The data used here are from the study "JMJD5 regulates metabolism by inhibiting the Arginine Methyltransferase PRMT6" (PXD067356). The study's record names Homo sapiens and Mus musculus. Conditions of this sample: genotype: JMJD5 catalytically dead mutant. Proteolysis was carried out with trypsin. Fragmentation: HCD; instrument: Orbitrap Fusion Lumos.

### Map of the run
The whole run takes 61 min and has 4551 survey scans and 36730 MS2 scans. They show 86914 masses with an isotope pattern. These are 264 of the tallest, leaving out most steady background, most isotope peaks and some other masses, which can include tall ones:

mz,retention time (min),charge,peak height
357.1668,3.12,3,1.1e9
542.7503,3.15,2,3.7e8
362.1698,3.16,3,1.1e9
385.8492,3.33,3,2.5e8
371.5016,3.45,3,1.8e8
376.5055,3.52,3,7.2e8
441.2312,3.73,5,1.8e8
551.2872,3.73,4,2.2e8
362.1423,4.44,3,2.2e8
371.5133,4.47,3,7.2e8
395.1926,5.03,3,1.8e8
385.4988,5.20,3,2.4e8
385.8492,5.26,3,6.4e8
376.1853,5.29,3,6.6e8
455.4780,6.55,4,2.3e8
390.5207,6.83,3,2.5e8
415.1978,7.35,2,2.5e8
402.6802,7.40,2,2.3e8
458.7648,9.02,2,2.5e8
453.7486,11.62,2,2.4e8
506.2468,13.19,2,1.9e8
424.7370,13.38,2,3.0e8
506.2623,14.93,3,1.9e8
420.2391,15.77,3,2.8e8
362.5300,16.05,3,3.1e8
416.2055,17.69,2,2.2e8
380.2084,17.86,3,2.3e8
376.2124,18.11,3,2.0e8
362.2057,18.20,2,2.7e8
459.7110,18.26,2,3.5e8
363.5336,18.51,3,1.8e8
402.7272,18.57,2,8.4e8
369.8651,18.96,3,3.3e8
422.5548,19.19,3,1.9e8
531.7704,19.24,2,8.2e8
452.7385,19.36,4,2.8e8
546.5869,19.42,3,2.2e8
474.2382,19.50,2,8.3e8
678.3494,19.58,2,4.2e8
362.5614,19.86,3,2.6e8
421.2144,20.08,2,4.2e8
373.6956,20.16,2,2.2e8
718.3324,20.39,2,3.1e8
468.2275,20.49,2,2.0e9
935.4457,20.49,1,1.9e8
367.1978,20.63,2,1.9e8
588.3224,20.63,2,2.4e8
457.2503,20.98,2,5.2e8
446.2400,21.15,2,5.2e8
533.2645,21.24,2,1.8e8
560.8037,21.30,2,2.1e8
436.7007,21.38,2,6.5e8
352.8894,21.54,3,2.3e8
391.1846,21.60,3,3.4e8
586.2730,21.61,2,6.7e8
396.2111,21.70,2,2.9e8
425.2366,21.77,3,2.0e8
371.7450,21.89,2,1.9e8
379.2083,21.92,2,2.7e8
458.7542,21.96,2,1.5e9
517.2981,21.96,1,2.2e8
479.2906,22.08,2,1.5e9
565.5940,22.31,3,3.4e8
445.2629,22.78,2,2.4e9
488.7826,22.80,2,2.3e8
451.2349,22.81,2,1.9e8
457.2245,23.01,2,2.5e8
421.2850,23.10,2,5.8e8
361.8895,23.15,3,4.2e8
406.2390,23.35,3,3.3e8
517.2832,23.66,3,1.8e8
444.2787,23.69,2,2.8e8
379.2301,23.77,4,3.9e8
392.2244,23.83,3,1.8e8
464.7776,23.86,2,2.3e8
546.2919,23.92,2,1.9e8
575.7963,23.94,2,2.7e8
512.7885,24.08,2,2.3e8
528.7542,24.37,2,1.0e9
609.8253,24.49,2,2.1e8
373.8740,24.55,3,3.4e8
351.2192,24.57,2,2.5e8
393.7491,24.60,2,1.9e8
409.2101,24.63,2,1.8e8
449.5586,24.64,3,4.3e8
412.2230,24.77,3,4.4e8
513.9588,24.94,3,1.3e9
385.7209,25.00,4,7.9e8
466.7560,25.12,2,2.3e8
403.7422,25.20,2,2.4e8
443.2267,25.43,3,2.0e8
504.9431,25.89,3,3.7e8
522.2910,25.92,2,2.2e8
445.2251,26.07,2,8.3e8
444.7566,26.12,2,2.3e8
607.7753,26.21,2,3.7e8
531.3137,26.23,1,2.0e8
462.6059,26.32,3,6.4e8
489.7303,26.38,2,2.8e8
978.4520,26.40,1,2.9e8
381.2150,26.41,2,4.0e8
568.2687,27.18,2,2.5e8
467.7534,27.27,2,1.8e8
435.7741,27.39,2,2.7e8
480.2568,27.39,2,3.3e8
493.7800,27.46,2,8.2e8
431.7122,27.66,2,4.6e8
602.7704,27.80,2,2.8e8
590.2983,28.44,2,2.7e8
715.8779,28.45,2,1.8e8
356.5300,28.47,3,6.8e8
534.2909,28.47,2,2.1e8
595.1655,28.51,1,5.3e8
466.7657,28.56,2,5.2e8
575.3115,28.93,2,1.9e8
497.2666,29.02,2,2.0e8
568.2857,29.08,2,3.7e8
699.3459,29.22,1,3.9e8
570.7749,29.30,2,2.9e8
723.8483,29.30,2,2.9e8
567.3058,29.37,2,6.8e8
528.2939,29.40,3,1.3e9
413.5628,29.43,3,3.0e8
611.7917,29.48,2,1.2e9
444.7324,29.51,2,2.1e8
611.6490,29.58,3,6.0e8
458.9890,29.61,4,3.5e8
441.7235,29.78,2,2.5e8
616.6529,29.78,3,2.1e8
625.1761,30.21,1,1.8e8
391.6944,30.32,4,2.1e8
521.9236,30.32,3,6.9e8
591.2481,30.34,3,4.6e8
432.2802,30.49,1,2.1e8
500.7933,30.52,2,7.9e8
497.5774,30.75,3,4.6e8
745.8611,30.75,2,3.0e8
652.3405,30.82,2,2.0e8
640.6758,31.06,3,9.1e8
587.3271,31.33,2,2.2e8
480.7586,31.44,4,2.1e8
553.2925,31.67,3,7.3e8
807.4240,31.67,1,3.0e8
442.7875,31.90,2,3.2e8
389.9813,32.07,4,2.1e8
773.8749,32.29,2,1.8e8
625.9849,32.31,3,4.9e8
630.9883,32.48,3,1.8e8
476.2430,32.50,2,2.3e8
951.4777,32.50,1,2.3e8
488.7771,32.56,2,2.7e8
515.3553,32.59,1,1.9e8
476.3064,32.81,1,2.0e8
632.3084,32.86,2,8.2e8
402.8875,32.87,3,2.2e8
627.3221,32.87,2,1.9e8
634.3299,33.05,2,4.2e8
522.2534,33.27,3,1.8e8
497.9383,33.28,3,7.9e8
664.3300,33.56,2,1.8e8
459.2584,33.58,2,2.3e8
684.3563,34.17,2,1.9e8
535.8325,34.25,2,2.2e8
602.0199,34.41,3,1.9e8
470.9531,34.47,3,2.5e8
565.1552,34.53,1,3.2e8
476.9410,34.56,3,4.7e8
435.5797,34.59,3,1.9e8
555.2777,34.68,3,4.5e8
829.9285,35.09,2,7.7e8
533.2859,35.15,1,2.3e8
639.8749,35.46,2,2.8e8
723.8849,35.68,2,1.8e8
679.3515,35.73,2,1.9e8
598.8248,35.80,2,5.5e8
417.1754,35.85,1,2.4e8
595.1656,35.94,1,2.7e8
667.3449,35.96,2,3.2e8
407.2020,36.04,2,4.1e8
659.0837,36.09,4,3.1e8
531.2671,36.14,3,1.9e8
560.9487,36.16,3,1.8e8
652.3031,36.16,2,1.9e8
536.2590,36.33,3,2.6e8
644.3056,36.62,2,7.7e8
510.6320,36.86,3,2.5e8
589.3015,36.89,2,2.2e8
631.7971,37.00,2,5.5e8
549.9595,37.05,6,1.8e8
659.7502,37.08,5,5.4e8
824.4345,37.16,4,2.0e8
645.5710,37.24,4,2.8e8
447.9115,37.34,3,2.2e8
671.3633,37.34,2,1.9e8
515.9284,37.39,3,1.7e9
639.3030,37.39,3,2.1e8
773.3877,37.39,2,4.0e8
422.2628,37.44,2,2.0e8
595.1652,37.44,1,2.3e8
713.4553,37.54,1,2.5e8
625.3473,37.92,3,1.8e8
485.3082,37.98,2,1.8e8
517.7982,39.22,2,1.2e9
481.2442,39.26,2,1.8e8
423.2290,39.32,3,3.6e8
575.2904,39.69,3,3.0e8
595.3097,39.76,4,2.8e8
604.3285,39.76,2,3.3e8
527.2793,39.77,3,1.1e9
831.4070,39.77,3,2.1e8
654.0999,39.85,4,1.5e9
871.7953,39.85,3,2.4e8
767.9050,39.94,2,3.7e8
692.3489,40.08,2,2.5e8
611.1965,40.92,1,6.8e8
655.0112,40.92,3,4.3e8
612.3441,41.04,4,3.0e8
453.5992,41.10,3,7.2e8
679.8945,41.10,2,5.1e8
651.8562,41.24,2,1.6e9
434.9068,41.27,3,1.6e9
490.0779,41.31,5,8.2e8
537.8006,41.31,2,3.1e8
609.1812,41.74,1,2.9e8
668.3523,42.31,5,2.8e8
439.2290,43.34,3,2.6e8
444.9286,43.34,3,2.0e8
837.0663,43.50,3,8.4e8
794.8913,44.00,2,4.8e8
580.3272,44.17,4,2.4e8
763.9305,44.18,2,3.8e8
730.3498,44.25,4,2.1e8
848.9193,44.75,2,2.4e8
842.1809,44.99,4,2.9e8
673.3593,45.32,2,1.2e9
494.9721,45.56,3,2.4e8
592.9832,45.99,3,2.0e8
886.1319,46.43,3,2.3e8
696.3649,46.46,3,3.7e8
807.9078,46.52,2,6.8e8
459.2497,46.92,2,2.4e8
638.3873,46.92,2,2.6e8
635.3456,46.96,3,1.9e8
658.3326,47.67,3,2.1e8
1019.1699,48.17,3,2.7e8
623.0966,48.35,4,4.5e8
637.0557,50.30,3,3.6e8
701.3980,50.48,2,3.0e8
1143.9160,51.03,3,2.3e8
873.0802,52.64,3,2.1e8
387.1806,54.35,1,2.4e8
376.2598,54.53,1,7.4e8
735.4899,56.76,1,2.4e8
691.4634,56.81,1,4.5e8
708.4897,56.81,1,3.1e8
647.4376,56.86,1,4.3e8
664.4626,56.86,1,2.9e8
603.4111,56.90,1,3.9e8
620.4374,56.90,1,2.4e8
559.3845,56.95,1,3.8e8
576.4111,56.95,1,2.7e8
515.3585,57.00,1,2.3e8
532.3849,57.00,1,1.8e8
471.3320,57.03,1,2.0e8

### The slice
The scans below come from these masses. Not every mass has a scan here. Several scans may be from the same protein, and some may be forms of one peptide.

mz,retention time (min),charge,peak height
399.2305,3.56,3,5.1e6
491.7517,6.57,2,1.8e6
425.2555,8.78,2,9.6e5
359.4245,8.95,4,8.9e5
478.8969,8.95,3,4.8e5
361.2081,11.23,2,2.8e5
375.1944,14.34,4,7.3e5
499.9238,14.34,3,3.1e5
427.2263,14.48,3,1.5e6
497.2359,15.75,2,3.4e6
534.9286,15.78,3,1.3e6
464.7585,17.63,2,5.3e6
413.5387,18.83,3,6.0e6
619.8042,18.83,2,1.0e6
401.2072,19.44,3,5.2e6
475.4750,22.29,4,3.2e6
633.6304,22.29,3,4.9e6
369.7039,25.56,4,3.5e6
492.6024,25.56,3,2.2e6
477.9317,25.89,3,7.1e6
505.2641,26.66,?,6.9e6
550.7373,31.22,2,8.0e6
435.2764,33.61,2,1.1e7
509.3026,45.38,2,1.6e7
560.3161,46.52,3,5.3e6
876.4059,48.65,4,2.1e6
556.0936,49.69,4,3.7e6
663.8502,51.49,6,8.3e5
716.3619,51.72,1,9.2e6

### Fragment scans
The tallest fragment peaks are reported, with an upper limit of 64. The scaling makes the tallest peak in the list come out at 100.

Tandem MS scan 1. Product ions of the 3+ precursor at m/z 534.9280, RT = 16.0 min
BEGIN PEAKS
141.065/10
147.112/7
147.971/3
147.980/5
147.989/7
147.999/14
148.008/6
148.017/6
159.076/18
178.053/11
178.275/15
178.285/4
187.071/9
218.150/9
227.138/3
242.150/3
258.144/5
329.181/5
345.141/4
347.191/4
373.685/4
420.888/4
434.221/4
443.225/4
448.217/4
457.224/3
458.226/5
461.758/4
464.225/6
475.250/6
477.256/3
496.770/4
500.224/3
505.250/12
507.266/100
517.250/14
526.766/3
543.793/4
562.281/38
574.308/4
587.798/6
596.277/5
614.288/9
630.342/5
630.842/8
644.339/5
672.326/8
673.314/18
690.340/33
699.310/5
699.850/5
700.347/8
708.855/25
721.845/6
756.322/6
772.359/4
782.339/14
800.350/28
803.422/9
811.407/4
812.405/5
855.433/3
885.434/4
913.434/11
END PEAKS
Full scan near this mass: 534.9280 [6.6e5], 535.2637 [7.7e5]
Potential peptides:
#1 GEPRDSGTLQSQEAK 0.99
From: WASH complex subunit 2A (WASHC2A, Q641Q2) (or a close relative)
Fragment annotation:
y1	147.112
a2	159.076
b2	187.071
y2	218.150
LQ internal	242.150
y3-H2O	329.181
SQE internal	345.141
y3	347.191
b9-H2O(2+)	448.217
b9(2+)	457.224
y4-NH3	458.226
y4	475.250
y5	562.281
PRDSGT internal	614.288
y6-H2O	672.326
y6-NH3	673.314
y6	690.340
b7	699.310
y13-H2O(2+)	699.850
y13-NH3(2+)	700.347
y13(2+)	708.855
a8	772.359
b8-H2O	782.339
b8	800.350
y7	803.422
a9	885.434
b9	913.434

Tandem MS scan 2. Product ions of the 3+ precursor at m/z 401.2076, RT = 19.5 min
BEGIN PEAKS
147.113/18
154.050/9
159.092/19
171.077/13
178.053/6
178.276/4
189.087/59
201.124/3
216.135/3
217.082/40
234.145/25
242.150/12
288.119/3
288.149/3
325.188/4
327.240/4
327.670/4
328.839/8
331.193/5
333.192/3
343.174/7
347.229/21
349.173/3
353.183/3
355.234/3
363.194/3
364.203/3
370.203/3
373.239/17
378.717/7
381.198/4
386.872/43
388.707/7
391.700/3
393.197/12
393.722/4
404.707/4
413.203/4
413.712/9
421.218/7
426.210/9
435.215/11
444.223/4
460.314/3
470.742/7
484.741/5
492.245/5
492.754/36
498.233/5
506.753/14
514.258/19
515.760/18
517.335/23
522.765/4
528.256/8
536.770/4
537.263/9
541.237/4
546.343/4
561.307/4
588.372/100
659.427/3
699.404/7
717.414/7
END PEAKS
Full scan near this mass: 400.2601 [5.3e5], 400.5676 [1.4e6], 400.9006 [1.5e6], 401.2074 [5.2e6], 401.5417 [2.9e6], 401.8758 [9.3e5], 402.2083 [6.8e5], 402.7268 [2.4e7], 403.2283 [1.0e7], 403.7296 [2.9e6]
Potential peptides:
#1 [+43.0058]-PREDRATWK 0.35
#2 anything else 0.65
From: Large ribosomal subunit protein uL10 (RPLP0, P05388) (or a close relative), if the peptide is right
Fragment annotation:
y1	147.113
Imm-W	159.092
y5(2+)	331.193
y2	333.192
b5(2+)	349.173
y6(2+)	388.707
b3	426.210
b7(2+)	435.215
y7-H2O(2+)	444.223
y8-NH3(2+)	522.765
b8(2+)	528.256
b4	541.237

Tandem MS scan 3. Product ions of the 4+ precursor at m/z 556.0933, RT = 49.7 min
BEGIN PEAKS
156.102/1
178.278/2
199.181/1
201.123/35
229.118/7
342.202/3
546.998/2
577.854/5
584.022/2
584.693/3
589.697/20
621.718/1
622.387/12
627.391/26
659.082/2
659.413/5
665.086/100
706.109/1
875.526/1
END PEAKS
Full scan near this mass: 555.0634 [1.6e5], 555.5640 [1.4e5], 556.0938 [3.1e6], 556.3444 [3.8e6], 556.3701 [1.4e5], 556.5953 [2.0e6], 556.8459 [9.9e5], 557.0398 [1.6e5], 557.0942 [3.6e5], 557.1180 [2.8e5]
Potential peptides:
#1 DIILPFRVIPLVREVGRTK 0.60
#2 anything else 0.40
From: AP-2 complex subunit mu (AP2M1, Q96CW1), if the peptide is right
Fragment annotation:
a2	201.123
b2	229.118
b3	342.202
y10(2+)	577.854
y15(3+)	589.697
y16(3+)	627.391
y17(3+)	665.086
y15-NH3(2+)	875.526

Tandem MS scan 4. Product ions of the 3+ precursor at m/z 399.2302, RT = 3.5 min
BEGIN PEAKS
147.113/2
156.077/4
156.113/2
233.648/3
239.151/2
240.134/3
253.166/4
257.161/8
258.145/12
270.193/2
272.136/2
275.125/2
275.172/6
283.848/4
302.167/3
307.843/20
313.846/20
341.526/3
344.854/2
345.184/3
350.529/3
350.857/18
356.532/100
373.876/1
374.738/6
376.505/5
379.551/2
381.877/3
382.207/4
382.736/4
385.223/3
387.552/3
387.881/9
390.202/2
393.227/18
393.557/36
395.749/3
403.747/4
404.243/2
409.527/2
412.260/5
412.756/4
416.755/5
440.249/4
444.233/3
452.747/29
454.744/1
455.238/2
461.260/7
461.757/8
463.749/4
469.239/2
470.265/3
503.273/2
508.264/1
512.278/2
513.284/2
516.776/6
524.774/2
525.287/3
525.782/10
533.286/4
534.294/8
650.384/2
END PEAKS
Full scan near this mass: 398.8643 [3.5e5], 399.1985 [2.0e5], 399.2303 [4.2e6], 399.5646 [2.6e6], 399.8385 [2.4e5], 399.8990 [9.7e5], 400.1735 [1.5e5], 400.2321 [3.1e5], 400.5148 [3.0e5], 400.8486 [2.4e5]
Potential peptides:
#1 LRSHRRDQK 0.99
From: Small ribosomal subunit protein uS12 (RPS23, P62266)
Fragment annotation:
y1	147.113
b2-NH3	253.166
y2-H2O	257.161
y2-NH3	258.145
b2	270.193
y2	275.172
y3	390.202
prec-H2O(3+)	393.227
prec-NH3(3+)	393.557
b6(2+)	403.747
b7-NH3(2+)	452.747
y7-H2O(2+)	454.744
y7-NH3(2+)	455.238
b7(2+)	461.260
y7(2+)	463.749
b8-NH3(2+)	516.776
b8(2+)	525.287
y8-NH3(2+)	533.286
b5	650.384

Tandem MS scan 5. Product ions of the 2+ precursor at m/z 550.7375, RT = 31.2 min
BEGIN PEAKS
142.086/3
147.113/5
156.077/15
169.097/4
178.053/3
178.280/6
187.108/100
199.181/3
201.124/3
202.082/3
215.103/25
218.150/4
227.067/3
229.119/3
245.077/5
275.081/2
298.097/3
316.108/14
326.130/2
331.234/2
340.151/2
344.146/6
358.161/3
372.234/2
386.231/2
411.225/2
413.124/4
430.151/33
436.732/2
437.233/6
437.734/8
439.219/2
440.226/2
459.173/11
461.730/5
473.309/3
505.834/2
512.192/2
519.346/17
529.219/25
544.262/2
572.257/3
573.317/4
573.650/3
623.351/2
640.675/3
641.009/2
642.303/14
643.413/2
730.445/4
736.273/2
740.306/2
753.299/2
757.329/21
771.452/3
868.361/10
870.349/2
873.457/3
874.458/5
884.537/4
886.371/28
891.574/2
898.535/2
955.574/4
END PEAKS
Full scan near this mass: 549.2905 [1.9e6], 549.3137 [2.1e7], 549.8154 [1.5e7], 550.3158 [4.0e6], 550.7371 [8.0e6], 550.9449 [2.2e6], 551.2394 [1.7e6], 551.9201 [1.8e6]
Potential peptides:
#1 DVEDLVNC[+57.0215]H 0.99
From: Cyclin-D-binding Myb-like transcription factor 1 (DMTF1, Q9Y222)
Fragment annotation:
y1	156.077
a2	187.108
VE-CO internal	201.124
b2	215.103
ED-H2O internal	227.067
VE internal	229.119
ED internal	245.077
NC[+57.0215] internal	275.081
y2-H2O	298.097
y2	316.108
EDL-H2O internal	340.151
b3	344.146
EDL internal	358.161
y3-NH3	413.124
y3	430.151
b4	459.173
y4-NH3	512.192
y4	529.219
a5	544.262
b5	572.257
y5	642.303
y6-NH3	740.306
y6	757.329
y7-H2O	868.361
y7	886.371

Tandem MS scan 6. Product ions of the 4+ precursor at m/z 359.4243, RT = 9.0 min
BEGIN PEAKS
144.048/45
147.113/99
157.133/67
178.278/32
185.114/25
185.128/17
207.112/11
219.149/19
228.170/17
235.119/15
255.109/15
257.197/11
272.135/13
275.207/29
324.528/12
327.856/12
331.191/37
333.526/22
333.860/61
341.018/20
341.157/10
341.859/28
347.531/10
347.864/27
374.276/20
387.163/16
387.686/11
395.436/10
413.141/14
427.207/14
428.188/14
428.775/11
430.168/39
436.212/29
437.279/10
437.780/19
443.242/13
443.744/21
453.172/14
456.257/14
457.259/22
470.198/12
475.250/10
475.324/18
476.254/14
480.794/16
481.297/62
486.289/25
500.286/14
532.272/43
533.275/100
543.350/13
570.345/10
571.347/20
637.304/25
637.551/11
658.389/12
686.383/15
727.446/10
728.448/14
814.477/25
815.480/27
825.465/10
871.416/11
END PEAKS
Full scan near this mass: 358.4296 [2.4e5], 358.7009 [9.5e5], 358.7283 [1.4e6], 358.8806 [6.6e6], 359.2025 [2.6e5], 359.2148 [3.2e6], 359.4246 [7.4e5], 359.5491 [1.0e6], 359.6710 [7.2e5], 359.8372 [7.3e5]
Potential peptides:
#1 VFSTEPHHSEHK 0.90
From: Little elongation complex subunit 1 (ICE1, Q9Y2F5)
Fragment annotation:
y1	147.113
y3(2+)	207.112
a2	219.149
y6(2+)	387.686
y7-H2O(2+)	427.207
y7(2+)	436.212
y5	637.304
y7	871.416

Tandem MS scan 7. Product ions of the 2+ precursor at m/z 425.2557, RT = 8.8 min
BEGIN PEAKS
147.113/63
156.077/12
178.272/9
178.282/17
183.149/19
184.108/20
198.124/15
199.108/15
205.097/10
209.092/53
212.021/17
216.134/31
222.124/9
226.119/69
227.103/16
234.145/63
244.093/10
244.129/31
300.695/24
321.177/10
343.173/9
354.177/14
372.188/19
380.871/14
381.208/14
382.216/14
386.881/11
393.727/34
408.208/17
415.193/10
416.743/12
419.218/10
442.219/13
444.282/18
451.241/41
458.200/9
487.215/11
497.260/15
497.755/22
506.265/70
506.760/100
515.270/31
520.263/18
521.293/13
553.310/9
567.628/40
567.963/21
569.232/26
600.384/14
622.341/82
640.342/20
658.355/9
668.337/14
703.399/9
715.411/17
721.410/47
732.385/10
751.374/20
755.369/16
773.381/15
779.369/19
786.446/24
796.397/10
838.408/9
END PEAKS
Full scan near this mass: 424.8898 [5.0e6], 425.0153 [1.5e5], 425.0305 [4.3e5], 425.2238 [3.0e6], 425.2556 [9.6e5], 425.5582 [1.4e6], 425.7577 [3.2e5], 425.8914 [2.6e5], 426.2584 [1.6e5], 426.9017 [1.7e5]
Potential peptides:
#1 KVTLSSSK 0.99
From: WASH complex subunit 2A (WASHC2A, Q641Q2)
Fragment annotation:
y1	147.113
y2-H2O	216.134
y2	234.145
y3	321.177
y4	408.208
prec-NH3(2+)	416.743
y5	521.293
y6	622.341
b7	703.399
y7	721.410
Likely also present: DKQDADRPLSK (3+), giving b2 244.129, b3 372.188, y4 444.282, b4 487.215, y5 600.384, y6 715.411, y7 786.446

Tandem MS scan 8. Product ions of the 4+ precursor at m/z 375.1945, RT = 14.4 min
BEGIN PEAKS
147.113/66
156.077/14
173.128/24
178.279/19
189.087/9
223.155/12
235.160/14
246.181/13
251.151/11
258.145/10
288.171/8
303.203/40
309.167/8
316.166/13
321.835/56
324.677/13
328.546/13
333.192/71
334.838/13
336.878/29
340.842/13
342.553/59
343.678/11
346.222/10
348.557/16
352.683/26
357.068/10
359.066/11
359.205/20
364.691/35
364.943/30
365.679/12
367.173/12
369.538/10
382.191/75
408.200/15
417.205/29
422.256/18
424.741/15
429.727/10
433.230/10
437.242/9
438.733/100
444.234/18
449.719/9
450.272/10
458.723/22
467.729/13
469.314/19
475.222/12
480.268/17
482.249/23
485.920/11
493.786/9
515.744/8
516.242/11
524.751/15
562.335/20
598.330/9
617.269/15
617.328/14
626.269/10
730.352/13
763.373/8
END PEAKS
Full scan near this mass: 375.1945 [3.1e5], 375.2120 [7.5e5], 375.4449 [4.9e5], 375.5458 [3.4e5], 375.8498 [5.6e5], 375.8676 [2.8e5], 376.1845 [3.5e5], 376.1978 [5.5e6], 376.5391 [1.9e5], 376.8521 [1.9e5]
Potential peptides:
#1 VSRHHSETNFGVK 0.99
From: NHS-like protein 2 (NHSL2, Q5HYW2)
Fragment annotation:
y1	147.113
y2	246.181
y3	303.203
b5(2+)	309.167
b6-H2O(2+)	343.678
b6(2+)	352.683
b7-H2O(2+)	408.200
b7(2+)	417.205
y4	450.272
b8-H2O(2+)	458.723
b8(2+)	467.729
b4	480.268
b9-H2O(2+)	515.744
b9-NH3(2+)	516.242
b9(2+)	524.751
b5	617.328

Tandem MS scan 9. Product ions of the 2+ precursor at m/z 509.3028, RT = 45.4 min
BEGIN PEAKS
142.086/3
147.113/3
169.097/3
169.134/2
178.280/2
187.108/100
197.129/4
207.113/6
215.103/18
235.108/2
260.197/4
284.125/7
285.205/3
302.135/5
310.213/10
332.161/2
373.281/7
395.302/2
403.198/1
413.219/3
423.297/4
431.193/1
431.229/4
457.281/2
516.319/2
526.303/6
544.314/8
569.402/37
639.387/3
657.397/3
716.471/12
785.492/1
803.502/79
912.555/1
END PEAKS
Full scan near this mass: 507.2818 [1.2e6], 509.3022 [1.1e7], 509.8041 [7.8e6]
Potential peptides:
#1 DVSFPVLIK 0.99
From: Cyclin-D-binding Myb-like transcription factor 1 (DMTF1, Q9Y222)
Fragment annotation:
y1	147.113
PV-CO internal	169.134
a2	187.108
PV internal	197.129
SF-CO internal	207.113
b2	215.103
SF internal	235.108
y2	260.197
b3-H2O	284.125
y5(2+)	285.205
b3	302.135
PVL internal	310.213
SFP internal	332.161
y3	373.281
PVLI internal	423.297
b4-H2O	431.193
VSFP internal	431.229
FPVL internal	457.281
y5	569.402
y6	716.471
y7-H2O	785.492
y7	803.502

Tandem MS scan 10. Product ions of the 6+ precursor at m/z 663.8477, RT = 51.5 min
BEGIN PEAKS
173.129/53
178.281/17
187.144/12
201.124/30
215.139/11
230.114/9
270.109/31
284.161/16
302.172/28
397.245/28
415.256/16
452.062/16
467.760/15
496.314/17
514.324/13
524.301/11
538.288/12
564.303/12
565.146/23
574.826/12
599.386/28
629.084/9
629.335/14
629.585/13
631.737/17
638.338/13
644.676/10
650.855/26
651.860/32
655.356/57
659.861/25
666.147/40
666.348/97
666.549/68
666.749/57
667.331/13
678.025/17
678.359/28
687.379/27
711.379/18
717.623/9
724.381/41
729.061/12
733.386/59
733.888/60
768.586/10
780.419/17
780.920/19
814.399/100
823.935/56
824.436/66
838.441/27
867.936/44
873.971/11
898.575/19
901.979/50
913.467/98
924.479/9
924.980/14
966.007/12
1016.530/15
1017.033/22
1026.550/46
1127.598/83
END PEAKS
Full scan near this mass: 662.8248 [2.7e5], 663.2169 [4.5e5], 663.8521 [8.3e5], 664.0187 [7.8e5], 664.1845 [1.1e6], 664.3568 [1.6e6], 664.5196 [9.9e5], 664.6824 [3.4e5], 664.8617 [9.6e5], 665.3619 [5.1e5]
Potential peptides:
#1 RLAEVVHELTSTEPGDIVTQGVSWAAVAERVGTRSEK 0.90
From: Cyclin-D-binding Myb-like transcription factor 1 (DMTF1, Q9Y222)
Fragment annotation:
PGD internal	270.109
b8(2+)	467.760
b9(2+)	524.301
b10(2+)	574.826
y12(2+)	651.860
b12-H2O(2+)	659.861
y19(3+)	678.025
y19(3+) 13C	678.359
y13(2+)	687.379
b13-H2O(2+)	724.381
b13(2+)	733.386
b13(2+) 13C	733.888
y14(2+)	780.419
y14(2+) 13C	780.920
y15(2+)	823.935
y15(2+) 13C	824.436
y24(3+)	838.441
b16(2+)	867.936
y17(2+)	901.979
b17(2+)	924.479
b17(2+) 13C	924.980
y18(2+)	966.007
y19(2+)	1016.530
y19(2+) 13C	1017.033
Likely also present: SLTLVFEYLDK (2+), giving b2 201.124, b3 302.172, b4 415.256, b5 514.324, y4 538.288, y5 667.331, y6 814.399, y7 913.467, y8 1026.550, y9 1127.598

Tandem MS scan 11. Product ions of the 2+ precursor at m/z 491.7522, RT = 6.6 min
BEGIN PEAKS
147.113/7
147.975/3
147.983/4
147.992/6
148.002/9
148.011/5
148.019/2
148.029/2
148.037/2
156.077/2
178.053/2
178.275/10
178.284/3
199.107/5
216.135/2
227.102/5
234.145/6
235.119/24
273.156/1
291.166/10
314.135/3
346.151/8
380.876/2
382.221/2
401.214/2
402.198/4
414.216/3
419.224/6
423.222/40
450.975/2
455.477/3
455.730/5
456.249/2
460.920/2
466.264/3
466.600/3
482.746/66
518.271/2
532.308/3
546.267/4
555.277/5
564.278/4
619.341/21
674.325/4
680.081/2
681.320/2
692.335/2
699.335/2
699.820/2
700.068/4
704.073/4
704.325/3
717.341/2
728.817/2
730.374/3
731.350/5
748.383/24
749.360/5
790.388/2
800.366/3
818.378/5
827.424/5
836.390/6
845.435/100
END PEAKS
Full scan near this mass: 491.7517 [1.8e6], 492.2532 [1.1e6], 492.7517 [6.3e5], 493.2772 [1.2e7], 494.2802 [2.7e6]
Potential peptides:
#1 HPESIQGSK 0.99
From: WASH complex subunit 2A (WASHC2A, Q641Q2) (or a close relative)
Fragment annotation:
y1	147.113
PE-CO internal	199.107
y2-H2O	216.135
PE internal	227.102
y2	234.145
b2	235.119
y3-H2O	273.156
y3	291.166
PES internal	314.135
b3-H2O	346.151
y4-H2O	401.214
y4-NH3	402.198
y8-H2O(2+)	414.216
y4	419.224
y8(2+)	423.222
prec-H2O(2+)	482.746
y5	532.308
b5-H2O	546.267
PESIQ internal	555.277
b5	564.278
y6	619.341
b6-H2O	674.325
b6	692.335
y7-H2O	730.374
b7-H2O	731.350
y7	748.383
b7	749.360
b8-H2O	818.378
y8-H2O	827.424
b8	836.390
y8	845.435

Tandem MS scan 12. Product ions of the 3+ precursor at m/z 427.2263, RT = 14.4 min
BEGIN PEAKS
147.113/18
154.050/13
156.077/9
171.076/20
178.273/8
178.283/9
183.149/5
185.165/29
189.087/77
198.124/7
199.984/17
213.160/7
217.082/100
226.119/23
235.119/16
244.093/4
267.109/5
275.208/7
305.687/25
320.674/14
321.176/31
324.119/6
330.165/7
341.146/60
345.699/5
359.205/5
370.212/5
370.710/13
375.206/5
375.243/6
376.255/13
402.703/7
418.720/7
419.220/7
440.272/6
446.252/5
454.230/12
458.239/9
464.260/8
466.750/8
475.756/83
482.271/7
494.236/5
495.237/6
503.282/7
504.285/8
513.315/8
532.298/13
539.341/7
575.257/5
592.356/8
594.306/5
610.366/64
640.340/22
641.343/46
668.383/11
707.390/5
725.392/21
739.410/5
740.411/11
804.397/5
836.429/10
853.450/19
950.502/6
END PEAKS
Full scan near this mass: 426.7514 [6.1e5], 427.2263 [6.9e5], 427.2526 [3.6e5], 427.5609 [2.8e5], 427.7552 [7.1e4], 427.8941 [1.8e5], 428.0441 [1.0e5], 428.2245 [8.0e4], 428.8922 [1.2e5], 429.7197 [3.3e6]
Potential peptides:
#1 SELPQDPHTKK 0.99
From: Serine/threonine-protein phosphatase 2A 56 kDa regulatory subunit gamma isoform (PPP2R5C, Q13362)
Fragment annotation:
y1	147.113
a2	189.087
PQ-CO internal	198.124
b2	217.082
PQ internal	226.119
PH internal	235.119
QD internal	244.093
y2	275.208
y5(2+)	305.687
b3	330.165
PQD internal	341.146
y3	376.255
y7-NH3(2+)	418.720
y7-NH3(2+) 13C	419.220
LPQD internal	454.230
PHTK internal	464.260
y8-H2O(2+)	466.750
y8(2+)	475.756
y4	513.315
y9(2+)	532.298
PQDPH internal	575.257
y5-H2O	592.356
y5	610.366
y6-H2O	707.390
y6	725.392
y7-NH3	836.429
y7	853.450
y8	950.502

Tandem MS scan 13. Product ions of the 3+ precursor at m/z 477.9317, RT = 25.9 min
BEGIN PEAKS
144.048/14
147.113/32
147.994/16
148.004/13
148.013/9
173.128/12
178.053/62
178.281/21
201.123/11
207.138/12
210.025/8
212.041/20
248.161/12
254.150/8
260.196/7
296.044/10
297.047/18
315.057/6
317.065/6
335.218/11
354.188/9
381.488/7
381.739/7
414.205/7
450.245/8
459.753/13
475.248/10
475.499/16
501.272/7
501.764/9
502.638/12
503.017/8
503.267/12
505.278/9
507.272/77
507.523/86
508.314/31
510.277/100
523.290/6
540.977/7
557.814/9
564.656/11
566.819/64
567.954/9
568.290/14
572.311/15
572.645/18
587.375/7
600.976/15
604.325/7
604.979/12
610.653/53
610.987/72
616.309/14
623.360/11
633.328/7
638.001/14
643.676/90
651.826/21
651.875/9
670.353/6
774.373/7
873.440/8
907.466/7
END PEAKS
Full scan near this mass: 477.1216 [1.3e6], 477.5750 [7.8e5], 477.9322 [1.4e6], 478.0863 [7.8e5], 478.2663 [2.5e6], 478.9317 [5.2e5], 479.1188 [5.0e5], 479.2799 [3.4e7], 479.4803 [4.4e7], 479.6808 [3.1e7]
Potential peptides:
#1 EGLLTRSAQETVK 0.99
From: WASH complex subunit 2A (WASHC2A, Q641Q2) (or a close relative)
Fragment annotation:
y1	147.113
y8(2+)	459.753
y9-H2O(2+)	501.272
y9-NH3(2+)	501.764
y9(2+)	510.277
y10-H2O(2+)	557.814
y10(2+)	566.819
y5	604.325
y11(2+)	623.360
y12(2+)	651.875

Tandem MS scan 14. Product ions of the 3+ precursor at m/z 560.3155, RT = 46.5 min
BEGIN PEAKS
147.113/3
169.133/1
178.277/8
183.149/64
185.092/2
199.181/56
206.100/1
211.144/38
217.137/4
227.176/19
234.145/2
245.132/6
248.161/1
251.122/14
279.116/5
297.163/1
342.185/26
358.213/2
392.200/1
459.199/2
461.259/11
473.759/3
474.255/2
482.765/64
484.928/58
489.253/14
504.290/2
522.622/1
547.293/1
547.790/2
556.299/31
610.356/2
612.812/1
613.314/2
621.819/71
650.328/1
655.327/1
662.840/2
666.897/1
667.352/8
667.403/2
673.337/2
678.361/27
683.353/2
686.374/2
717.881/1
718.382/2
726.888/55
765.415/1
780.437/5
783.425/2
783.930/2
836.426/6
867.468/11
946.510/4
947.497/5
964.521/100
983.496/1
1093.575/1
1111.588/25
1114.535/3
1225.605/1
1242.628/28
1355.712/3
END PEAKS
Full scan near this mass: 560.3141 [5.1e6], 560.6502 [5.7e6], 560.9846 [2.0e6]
Potential peptides:
#1 ILPIMFPSLYRNSK 0.99
From: Serine/threonine-protein phosphatase 2A 56 kDa regulatory subunit gamma isoform (PPP2R5C, Q13362)
Fragment annotation:
y1	147.113
LP-CO internal	183.149
PS internal	185.092
a2	199.181
LP internal	211.144
IM-CO internal	217.137
b2	227.176
y2	234.145
IM internal	245.132
MF-CO internal	251.122
MF internal	279.116
PIM internal	342.185
IMF internal	392.200
y8-H2O(2+)	473.759
y8-NH3(2+)	474.255
y8(2+)	482.765
y12(3+)	484.928
PIMF internal	489.253
y4	504.290
y13(3+)	522.622
y9-H2O(2+)	547.293
y9-NH3(2+)	547.790
y9(2+)	556.299
y10-H2O(2+)	612.812
y10-H2O(2+) 13C	613.314
y10(2+)	621.819
y5-NH3	650.328
y5	667.352
PIMFPS internal	673.337
y11(2+)	678.361
y12-H2O(2+)	717.881
y12-H2O(2+) 13C	718.382
y12(2+)	726.888
y6	780.437
y13(2+)	783.425
y13(2+) 13C	783.930
y7	867.468
y8-H2O	946.510
y8-NH3	947.497
y8	964.521
y9-H2O	1093.575
y9	1111.588
y10-NH3	1225.605
y10	1242.628
y11	1355.712

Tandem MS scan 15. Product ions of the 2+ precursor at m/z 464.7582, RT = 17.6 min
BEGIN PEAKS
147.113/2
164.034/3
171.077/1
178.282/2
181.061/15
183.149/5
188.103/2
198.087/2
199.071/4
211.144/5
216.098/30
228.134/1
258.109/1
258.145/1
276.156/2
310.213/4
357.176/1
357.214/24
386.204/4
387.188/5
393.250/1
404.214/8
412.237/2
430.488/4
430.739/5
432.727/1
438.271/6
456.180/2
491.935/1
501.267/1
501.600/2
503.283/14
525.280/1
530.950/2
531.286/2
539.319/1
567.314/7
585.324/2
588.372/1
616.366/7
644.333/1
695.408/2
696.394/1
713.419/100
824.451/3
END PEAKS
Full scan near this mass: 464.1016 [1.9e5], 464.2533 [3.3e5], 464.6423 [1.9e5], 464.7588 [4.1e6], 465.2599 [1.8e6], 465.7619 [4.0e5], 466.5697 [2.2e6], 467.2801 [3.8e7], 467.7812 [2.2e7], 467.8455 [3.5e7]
Potential peptides:
#1 SQPLVQEK 0.99
From: WASH complex subunit 2A (WASHC2A, Q641Q2) (or a close relative)
Fragment annotation:
y1	147.113
PL-CO internal	183.149
a2	188.103
b2-H2O	198.087
b2-NH3	199.071
PL internal	211.144
b2	216.098
VQ internal	228.134
QE internal	258.109
y2-H2O	258.145
y2	276.156
PLV internal	310.213
VQE internal	357.176
y6(2+)	357.214
y3-H2O	386.204
y3-NH3	387.188
y3	404.214
y7-H2O(2+)	412.237
QPLV internal	438.271
y4	503.283
PLVQE internal	567.314
y5	616.366
y6-H2O	695.408
y6-NH3	696.394
y6	713.419
y7-NH3	824.451

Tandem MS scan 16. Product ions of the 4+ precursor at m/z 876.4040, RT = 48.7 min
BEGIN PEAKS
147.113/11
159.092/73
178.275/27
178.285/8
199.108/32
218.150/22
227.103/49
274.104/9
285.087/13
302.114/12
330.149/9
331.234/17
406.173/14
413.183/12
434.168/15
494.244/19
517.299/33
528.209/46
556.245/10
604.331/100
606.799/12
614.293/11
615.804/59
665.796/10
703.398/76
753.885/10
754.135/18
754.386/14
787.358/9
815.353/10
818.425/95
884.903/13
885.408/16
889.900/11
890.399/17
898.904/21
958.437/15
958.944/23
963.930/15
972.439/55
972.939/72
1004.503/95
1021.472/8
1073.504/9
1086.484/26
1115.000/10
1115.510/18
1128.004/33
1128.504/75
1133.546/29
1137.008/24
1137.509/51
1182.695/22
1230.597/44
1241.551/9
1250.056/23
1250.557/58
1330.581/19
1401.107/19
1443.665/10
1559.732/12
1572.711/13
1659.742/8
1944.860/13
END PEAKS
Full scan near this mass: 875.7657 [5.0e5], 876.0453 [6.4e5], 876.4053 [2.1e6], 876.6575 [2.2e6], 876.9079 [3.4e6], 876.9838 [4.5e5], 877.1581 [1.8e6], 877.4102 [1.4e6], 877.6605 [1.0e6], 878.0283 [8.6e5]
Potential peptides:
#1 GDNFIMHSNTNVLESHFPMTPEWDVSGELAK 0.90
#2 GDNFIMHSNTNVIESHFPMTPEWDVSGELAK 0.10
The I/L forms fit the peaks equally well.
From: Storkhead-box protein 2 (STOX2, Q9P2F5)
Fragment annotation for the first candidate:
y1	147.113
Imm-W	159.092
TP internal	199.108
y2	218.150
PE internal	227.103
SGE internal	274.104
WD internal	302.114
PMT internal	330.149
y3	331.234
a4	406.173
PEW internal	413.183
b4	434.168
y9-NH3(2+)	494.244
y5	517.299
PEWD internal	528.209
PMTPE internal	556.245
y6	604.331
y11-H2O(2+)	606.799
y11(2+)	615.804
b12(2+)	665.796
y7	703.398
a7	787.358
b7	815.353
y8	818.425
b16-H2O(2+)	889.900
b16-NH3(2+)	890.399
b16(2+)	898.904
b17-NH3(2+)	963.930
b17(2+)	972.439
b17(2+) 13C	972.939
y9	1004.503
y18-H2O(2+)	1021.472
b19(2+)	1086.484
b20-H2O(2+)	1128.004
b20-NH3(2+)	1128.504
y10	1133.546
b20(2+)	1137.008
b20(2+) 13C	1137.509
y11	1230.597
b22-NH3(2+)	1241.551
b22(2+)	1250.056
b22(2+) 13C	1250.557
b12	1330.581
b13	1443.665
y14	1559.732
b14	1572.711
b15	1659.742

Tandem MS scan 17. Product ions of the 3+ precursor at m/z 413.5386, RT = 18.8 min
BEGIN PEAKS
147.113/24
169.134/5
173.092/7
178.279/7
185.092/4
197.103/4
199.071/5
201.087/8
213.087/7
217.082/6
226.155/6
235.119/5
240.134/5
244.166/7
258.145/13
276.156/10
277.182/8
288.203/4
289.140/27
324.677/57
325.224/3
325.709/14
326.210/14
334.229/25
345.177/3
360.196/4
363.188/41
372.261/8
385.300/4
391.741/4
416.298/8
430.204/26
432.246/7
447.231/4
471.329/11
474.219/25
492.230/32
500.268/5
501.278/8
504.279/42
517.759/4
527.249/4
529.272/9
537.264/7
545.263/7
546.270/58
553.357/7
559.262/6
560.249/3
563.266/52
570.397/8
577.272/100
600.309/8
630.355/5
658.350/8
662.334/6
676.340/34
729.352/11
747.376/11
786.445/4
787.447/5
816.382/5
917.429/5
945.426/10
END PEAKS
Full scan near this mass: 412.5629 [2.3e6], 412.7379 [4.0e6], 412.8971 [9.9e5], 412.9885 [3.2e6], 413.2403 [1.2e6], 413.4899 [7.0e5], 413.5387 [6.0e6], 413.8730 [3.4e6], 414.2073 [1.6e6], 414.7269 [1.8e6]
Potential peptides:
#1 FGRTDVAESEK 0.99
From: WASH complex subunit 2A (WASHC2A, Q641Q2) (or a close relative)
Fragment annotation:
y1	147.113
y3-H2O(2+)	173.092
TD-H2O internal	199.071
AE internal	201.087
TD internal	217.082
y2-H2O	258.145
y2	276.156
b5(2+)	289.140
y3-H2O	345.177
y3	363.188
b8-NH3(2+)	430.204
y4-H2O	474.219
y4	492.230
y9(2+)	517.759
y10-H2O(2+)	537.264
y10(2+)	546.270
b5-H2O	559.262
b5-NH3	560.249
y5	563.266
b5	577.272
y6	662.334
b6	676.340
b7	747.376
Likely also present: GRTETLKPDPHLRK (4+), giving y3 416.298, b5 545.263, y4 553.357, b6 658.350, b7 786.445

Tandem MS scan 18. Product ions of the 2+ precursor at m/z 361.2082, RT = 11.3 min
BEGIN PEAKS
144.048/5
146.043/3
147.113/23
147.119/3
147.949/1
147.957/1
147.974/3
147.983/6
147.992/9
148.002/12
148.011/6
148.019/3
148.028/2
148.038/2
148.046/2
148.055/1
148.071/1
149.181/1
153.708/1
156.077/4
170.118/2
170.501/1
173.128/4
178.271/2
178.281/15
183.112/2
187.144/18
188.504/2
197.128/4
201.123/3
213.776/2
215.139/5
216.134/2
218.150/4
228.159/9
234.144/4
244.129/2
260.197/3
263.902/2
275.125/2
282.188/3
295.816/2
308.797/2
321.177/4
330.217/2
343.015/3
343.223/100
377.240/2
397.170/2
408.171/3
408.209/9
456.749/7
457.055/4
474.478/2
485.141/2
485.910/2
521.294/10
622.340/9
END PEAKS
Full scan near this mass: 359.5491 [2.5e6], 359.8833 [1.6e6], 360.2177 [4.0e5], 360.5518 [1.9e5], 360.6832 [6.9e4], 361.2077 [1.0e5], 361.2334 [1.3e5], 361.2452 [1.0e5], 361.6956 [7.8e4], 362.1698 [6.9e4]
Relative to scan 7, the neutral mass is about 128.10 Da lighter. Shared peaks include that scan's y1, y2, y3, y4, y5 and y6.
Potential peptides:
#1 VTLSSSK 0.98
From: WASH complex subunit 2A (WASHC2A, Q641Q2)
Fragment annotation:
y1	147.113
a2	173.128
b2-H2O	183.112
b2	201.123
y2-H2O	216.134
y2	234.144
y3	321.177
y4	408.209
y5	521.294
y6	622.340

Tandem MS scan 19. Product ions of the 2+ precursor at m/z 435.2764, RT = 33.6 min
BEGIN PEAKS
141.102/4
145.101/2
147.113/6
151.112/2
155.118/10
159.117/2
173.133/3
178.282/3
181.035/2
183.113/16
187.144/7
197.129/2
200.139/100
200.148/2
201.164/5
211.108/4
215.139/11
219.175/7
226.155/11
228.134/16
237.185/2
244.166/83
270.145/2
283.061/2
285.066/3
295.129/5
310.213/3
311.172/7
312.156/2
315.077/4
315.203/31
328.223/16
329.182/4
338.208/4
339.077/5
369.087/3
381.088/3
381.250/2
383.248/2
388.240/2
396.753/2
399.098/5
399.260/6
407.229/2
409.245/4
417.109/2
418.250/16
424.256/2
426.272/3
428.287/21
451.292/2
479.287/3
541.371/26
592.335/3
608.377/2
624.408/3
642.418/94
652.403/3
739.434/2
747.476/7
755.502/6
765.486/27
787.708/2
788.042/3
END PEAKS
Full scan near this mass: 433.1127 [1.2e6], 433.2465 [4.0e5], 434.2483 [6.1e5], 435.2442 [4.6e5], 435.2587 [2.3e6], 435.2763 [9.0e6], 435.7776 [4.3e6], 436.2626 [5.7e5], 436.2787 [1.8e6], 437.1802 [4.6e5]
Potential peptides:
#1 NLTLLAPK 0.99
From: Storkhead-box protein 2 (STOX2, Q9P2F5)
Fragment annotation:
y1	147.113
LT-CO internal	187.144
LT-H2O internal	197.129
a2	200.139
b2-NH3	211.108
LT internal	215.139
y2-H2O	226.155
b2	228.134
y2	244.166
LTL-H2O internal	310.213
b3-H2O	311.172
b3-NH3	312.156
y3	315.203
LTL internal	328.223
b3	329.182
TLLA internal	399.260
b4-H2O	424.256
prec-H2O(2+)	426.272
y4	428.287
y5	541.371
b6-H2O	608.377
y6-H2O	624.408
y6	642.418
y7	755.502

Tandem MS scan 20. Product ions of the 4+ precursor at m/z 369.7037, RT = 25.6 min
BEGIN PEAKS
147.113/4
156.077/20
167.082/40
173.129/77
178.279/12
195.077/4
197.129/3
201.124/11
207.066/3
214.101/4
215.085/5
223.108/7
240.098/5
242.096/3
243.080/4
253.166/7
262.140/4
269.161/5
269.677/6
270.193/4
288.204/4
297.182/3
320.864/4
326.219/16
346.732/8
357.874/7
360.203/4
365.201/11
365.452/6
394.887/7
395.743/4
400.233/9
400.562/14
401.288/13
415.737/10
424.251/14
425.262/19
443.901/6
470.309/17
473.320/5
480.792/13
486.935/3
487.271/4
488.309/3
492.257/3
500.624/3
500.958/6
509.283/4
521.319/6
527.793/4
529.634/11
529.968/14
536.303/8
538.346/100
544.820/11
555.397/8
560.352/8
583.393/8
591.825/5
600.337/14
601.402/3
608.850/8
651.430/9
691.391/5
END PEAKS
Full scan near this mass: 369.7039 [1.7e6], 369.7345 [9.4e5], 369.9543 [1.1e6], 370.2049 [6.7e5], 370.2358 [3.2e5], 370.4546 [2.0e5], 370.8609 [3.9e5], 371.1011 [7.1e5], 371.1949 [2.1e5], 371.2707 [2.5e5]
Potential peptides:
#1 QMQQIRMSLRGK 0.99
From: Large ribosomal subunit protein uL10 (RPLP0, P05388) (or a close relative)
Fragment annotation:
y1	147.113
b2-H2O	242.096
b2-NH3	243.080
y8(3+)	320.864
prec-H2O(4+)	365.201
prec-H2O(4+) 13C	365.452
y7-NH3(2+)	415.737
y7(2+)	424.251
b11(3+)	443.901
y4	473.320
y8(2+)	480.792
y9-NH3(2+)	536.303
y9(2+)	544.820
y5	560.352
y10-NH3(2+)	600.337
y10(2+)	608.850
y6	691.391

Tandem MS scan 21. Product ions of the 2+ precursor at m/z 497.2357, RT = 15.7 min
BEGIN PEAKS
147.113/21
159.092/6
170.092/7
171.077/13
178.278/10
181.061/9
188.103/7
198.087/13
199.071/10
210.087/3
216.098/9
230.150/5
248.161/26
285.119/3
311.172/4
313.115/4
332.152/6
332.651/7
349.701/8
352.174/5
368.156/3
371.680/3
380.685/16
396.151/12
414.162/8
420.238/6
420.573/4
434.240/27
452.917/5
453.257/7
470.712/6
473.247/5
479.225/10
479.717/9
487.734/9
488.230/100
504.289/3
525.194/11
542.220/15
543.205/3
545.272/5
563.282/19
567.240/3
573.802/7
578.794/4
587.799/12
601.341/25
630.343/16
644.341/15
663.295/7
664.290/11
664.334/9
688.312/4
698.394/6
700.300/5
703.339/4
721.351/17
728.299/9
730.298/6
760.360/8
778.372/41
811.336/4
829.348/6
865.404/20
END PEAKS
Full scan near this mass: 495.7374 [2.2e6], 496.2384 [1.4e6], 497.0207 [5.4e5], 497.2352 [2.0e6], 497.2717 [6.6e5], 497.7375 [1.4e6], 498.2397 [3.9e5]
Potential peptides:
#1 QSGGTEWTK 0.99
From: Cyclin-D-binding Myb-like transcription factor 1 (DMTF1, Q9Y222)
Fragment annotation:
y1	147.113
Imm-W	159.092
a2	188.103
b2-H2O	198.087
b2-NH3	199.071
b2	216.098
y2-H2O	230.150
y2	248.161
b4-NH3	313.115
y6-H2O(2+)	352.174
y7-H2O(2+)	380.685
b5-NH3	414.162
y3	434.240
prec-H2O(2+)	488.230
b6-H2O	542.220
b6-NH3	543.205
y4-H2O	545.272
y4	563.282
y5	664.334
y6-H2O	703.339
y6	721.351
b7-H2O	728.299
y7-H2O	760.360
y7	778.372
b8-H2O	829.348
y8	865.404

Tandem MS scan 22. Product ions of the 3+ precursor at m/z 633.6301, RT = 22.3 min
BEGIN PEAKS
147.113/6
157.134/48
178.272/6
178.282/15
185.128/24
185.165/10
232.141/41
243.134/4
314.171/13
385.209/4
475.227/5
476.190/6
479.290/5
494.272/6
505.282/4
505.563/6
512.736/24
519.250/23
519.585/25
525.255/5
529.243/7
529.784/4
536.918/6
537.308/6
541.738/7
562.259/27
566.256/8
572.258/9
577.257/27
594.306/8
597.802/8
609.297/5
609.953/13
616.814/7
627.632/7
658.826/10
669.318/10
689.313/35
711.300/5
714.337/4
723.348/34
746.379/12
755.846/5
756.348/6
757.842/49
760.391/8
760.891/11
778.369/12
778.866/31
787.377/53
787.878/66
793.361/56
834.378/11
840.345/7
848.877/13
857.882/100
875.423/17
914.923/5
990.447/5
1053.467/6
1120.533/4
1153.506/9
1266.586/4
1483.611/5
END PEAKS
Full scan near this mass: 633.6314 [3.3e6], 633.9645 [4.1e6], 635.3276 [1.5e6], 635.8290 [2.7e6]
Potential peptides:
#1 ALEAHC[+57.0215]RADELASQDGR 0.99
From: Serine/threonine-protein phosphatase 2A 56 kDa regulatory subunit gamma isoform (PPP2R5C, Q13362)
Fragment annotation:
a2	157.134
b2	185.128
y2	232.141
LE internal	243.134
b3	314.171
b4	385.209
y4	475.227
b9(2+)	512.736
y14(3+)	529.243
y5	562.259
y15(3+)	572.258
b10(2+)	577.257
y11(2+)	609.297
y16(3+)	609.953
prec-H2O(3+)	627.632
b12(2+)	669.318
y12(2+)	689.313
y7	746.379
y13(2+)	757.842
y14(2+)	793.361
b15(2+)	834.378
y15-H2O(2+)	848.877
y15(2+)	857.882
y8	875.423
y9	990.447
b10	1153.506
b11	1266.586

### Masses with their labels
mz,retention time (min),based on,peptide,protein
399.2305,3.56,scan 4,LRSHRRDQK,RPS23
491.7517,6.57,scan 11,HPESIQGSK,WASHC2A (or a close relative)
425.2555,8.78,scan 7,KVTLSSSK,WASHC2A
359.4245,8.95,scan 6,VFSTEPHHSEHK,ICE1
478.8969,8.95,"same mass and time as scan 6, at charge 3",VFSTEPHHSEHK,ICE1
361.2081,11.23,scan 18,VTLSSSK,WASHC2A
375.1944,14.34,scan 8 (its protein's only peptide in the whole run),VSRHHSETNFGVK,NHSL2 (rests on one peptide)
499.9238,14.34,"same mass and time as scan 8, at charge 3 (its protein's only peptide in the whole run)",VSRHHSETNFGVK,NHSL2 (rests on one peptide)
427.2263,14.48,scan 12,SELPQDPHTKK,PPP2R5C
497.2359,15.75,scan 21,QSGGTEWTK,DMTF1
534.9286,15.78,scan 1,GEPRDSGTLQSQEAK,WASHC2A (or a close relative)
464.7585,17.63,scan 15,SQPLVQEK,WASHC2A (or a close relative)
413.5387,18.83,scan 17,FGRTDVAESEK,WASHC2A (or a close relative)
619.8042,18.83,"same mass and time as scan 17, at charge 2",FGRTDVAESEK,WASHC2A (or a close relative)
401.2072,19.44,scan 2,[+43.0058]-PREDRATWK (only a guess),"RPLP0 (or a close relative), if the peptide is right"
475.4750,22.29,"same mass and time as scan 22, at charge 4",ALEAHC[+57.0215]RADELASQDGR,PPP2R5C
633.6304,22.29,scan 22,ALEAHC[+57.0215]RADELASQDGR,PPP2R5C
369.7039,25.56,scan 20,QMQQIRMSLRGK,RPLP0 (or a close relative)
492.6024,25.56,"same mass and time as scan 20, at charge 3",QMQQIRMSLRGK,RPLP0 (or a close relative)
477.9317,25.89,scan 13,EGLLTRSAQETVK,WASHC2A (or a close relative)
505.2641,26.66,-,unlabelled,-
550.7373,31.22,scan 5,DVEDLVNC[+57.0215]H,DMTF1
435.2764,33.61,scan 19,NLTLLAPK,STOX2
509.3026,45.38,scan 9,DVSFPVLIK,DMTF1
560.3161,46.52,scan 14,ILPIMFPSLYRNSK,PPP2R5C
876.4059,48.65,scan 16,GDNFIMHSNTNVLESHFPMTPEWDVSGELAK,STOX2
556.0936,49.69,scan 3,DIILPFRVIPLVREVGRTK (uncertain),"AP2M1, if the peptide is right"
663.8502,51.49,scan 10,RLAEVVHELTSTEPGDIVTQGVSWAAVAERVGTRSEK,DMTF1
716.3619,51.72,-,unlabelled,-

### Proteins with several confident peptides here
- Scans 1, 7, 11, 13, 15, 17 and 18: 7 peptides of WASH complex subunit 2A (WASHC2A, Q641Q2). These scans cover residues 516-523, 643-657, 755-778, 893-900 and 918-926 of its 1341 residues. 5 of the peptides could also come from a close relative.
- Scans 5, 9, 10 and 21: 4 peptides of Cyclin-D-binding Myb-like transcription factor 1 (DMTF1, Q9Y222). These scans cover residues 283-319, 333-341, 396-404 and 752-760 of its 760 residues.
- Scans 12, 14 and 22: 3 peptides of Serine/threonine-protein phosphatase 2A 56 kDa regulatory subunit gamma isoform (PPP2R5C, Q13362). These scans cover residues 366-379 and 497-524 of its 524 residues.
- Scans 16 and 19: 2 peptides of Storkhead-box protein 2 (STOX2, Q9P2F5). These scans cover residues 418-448 and 821-828 of its 926 residues.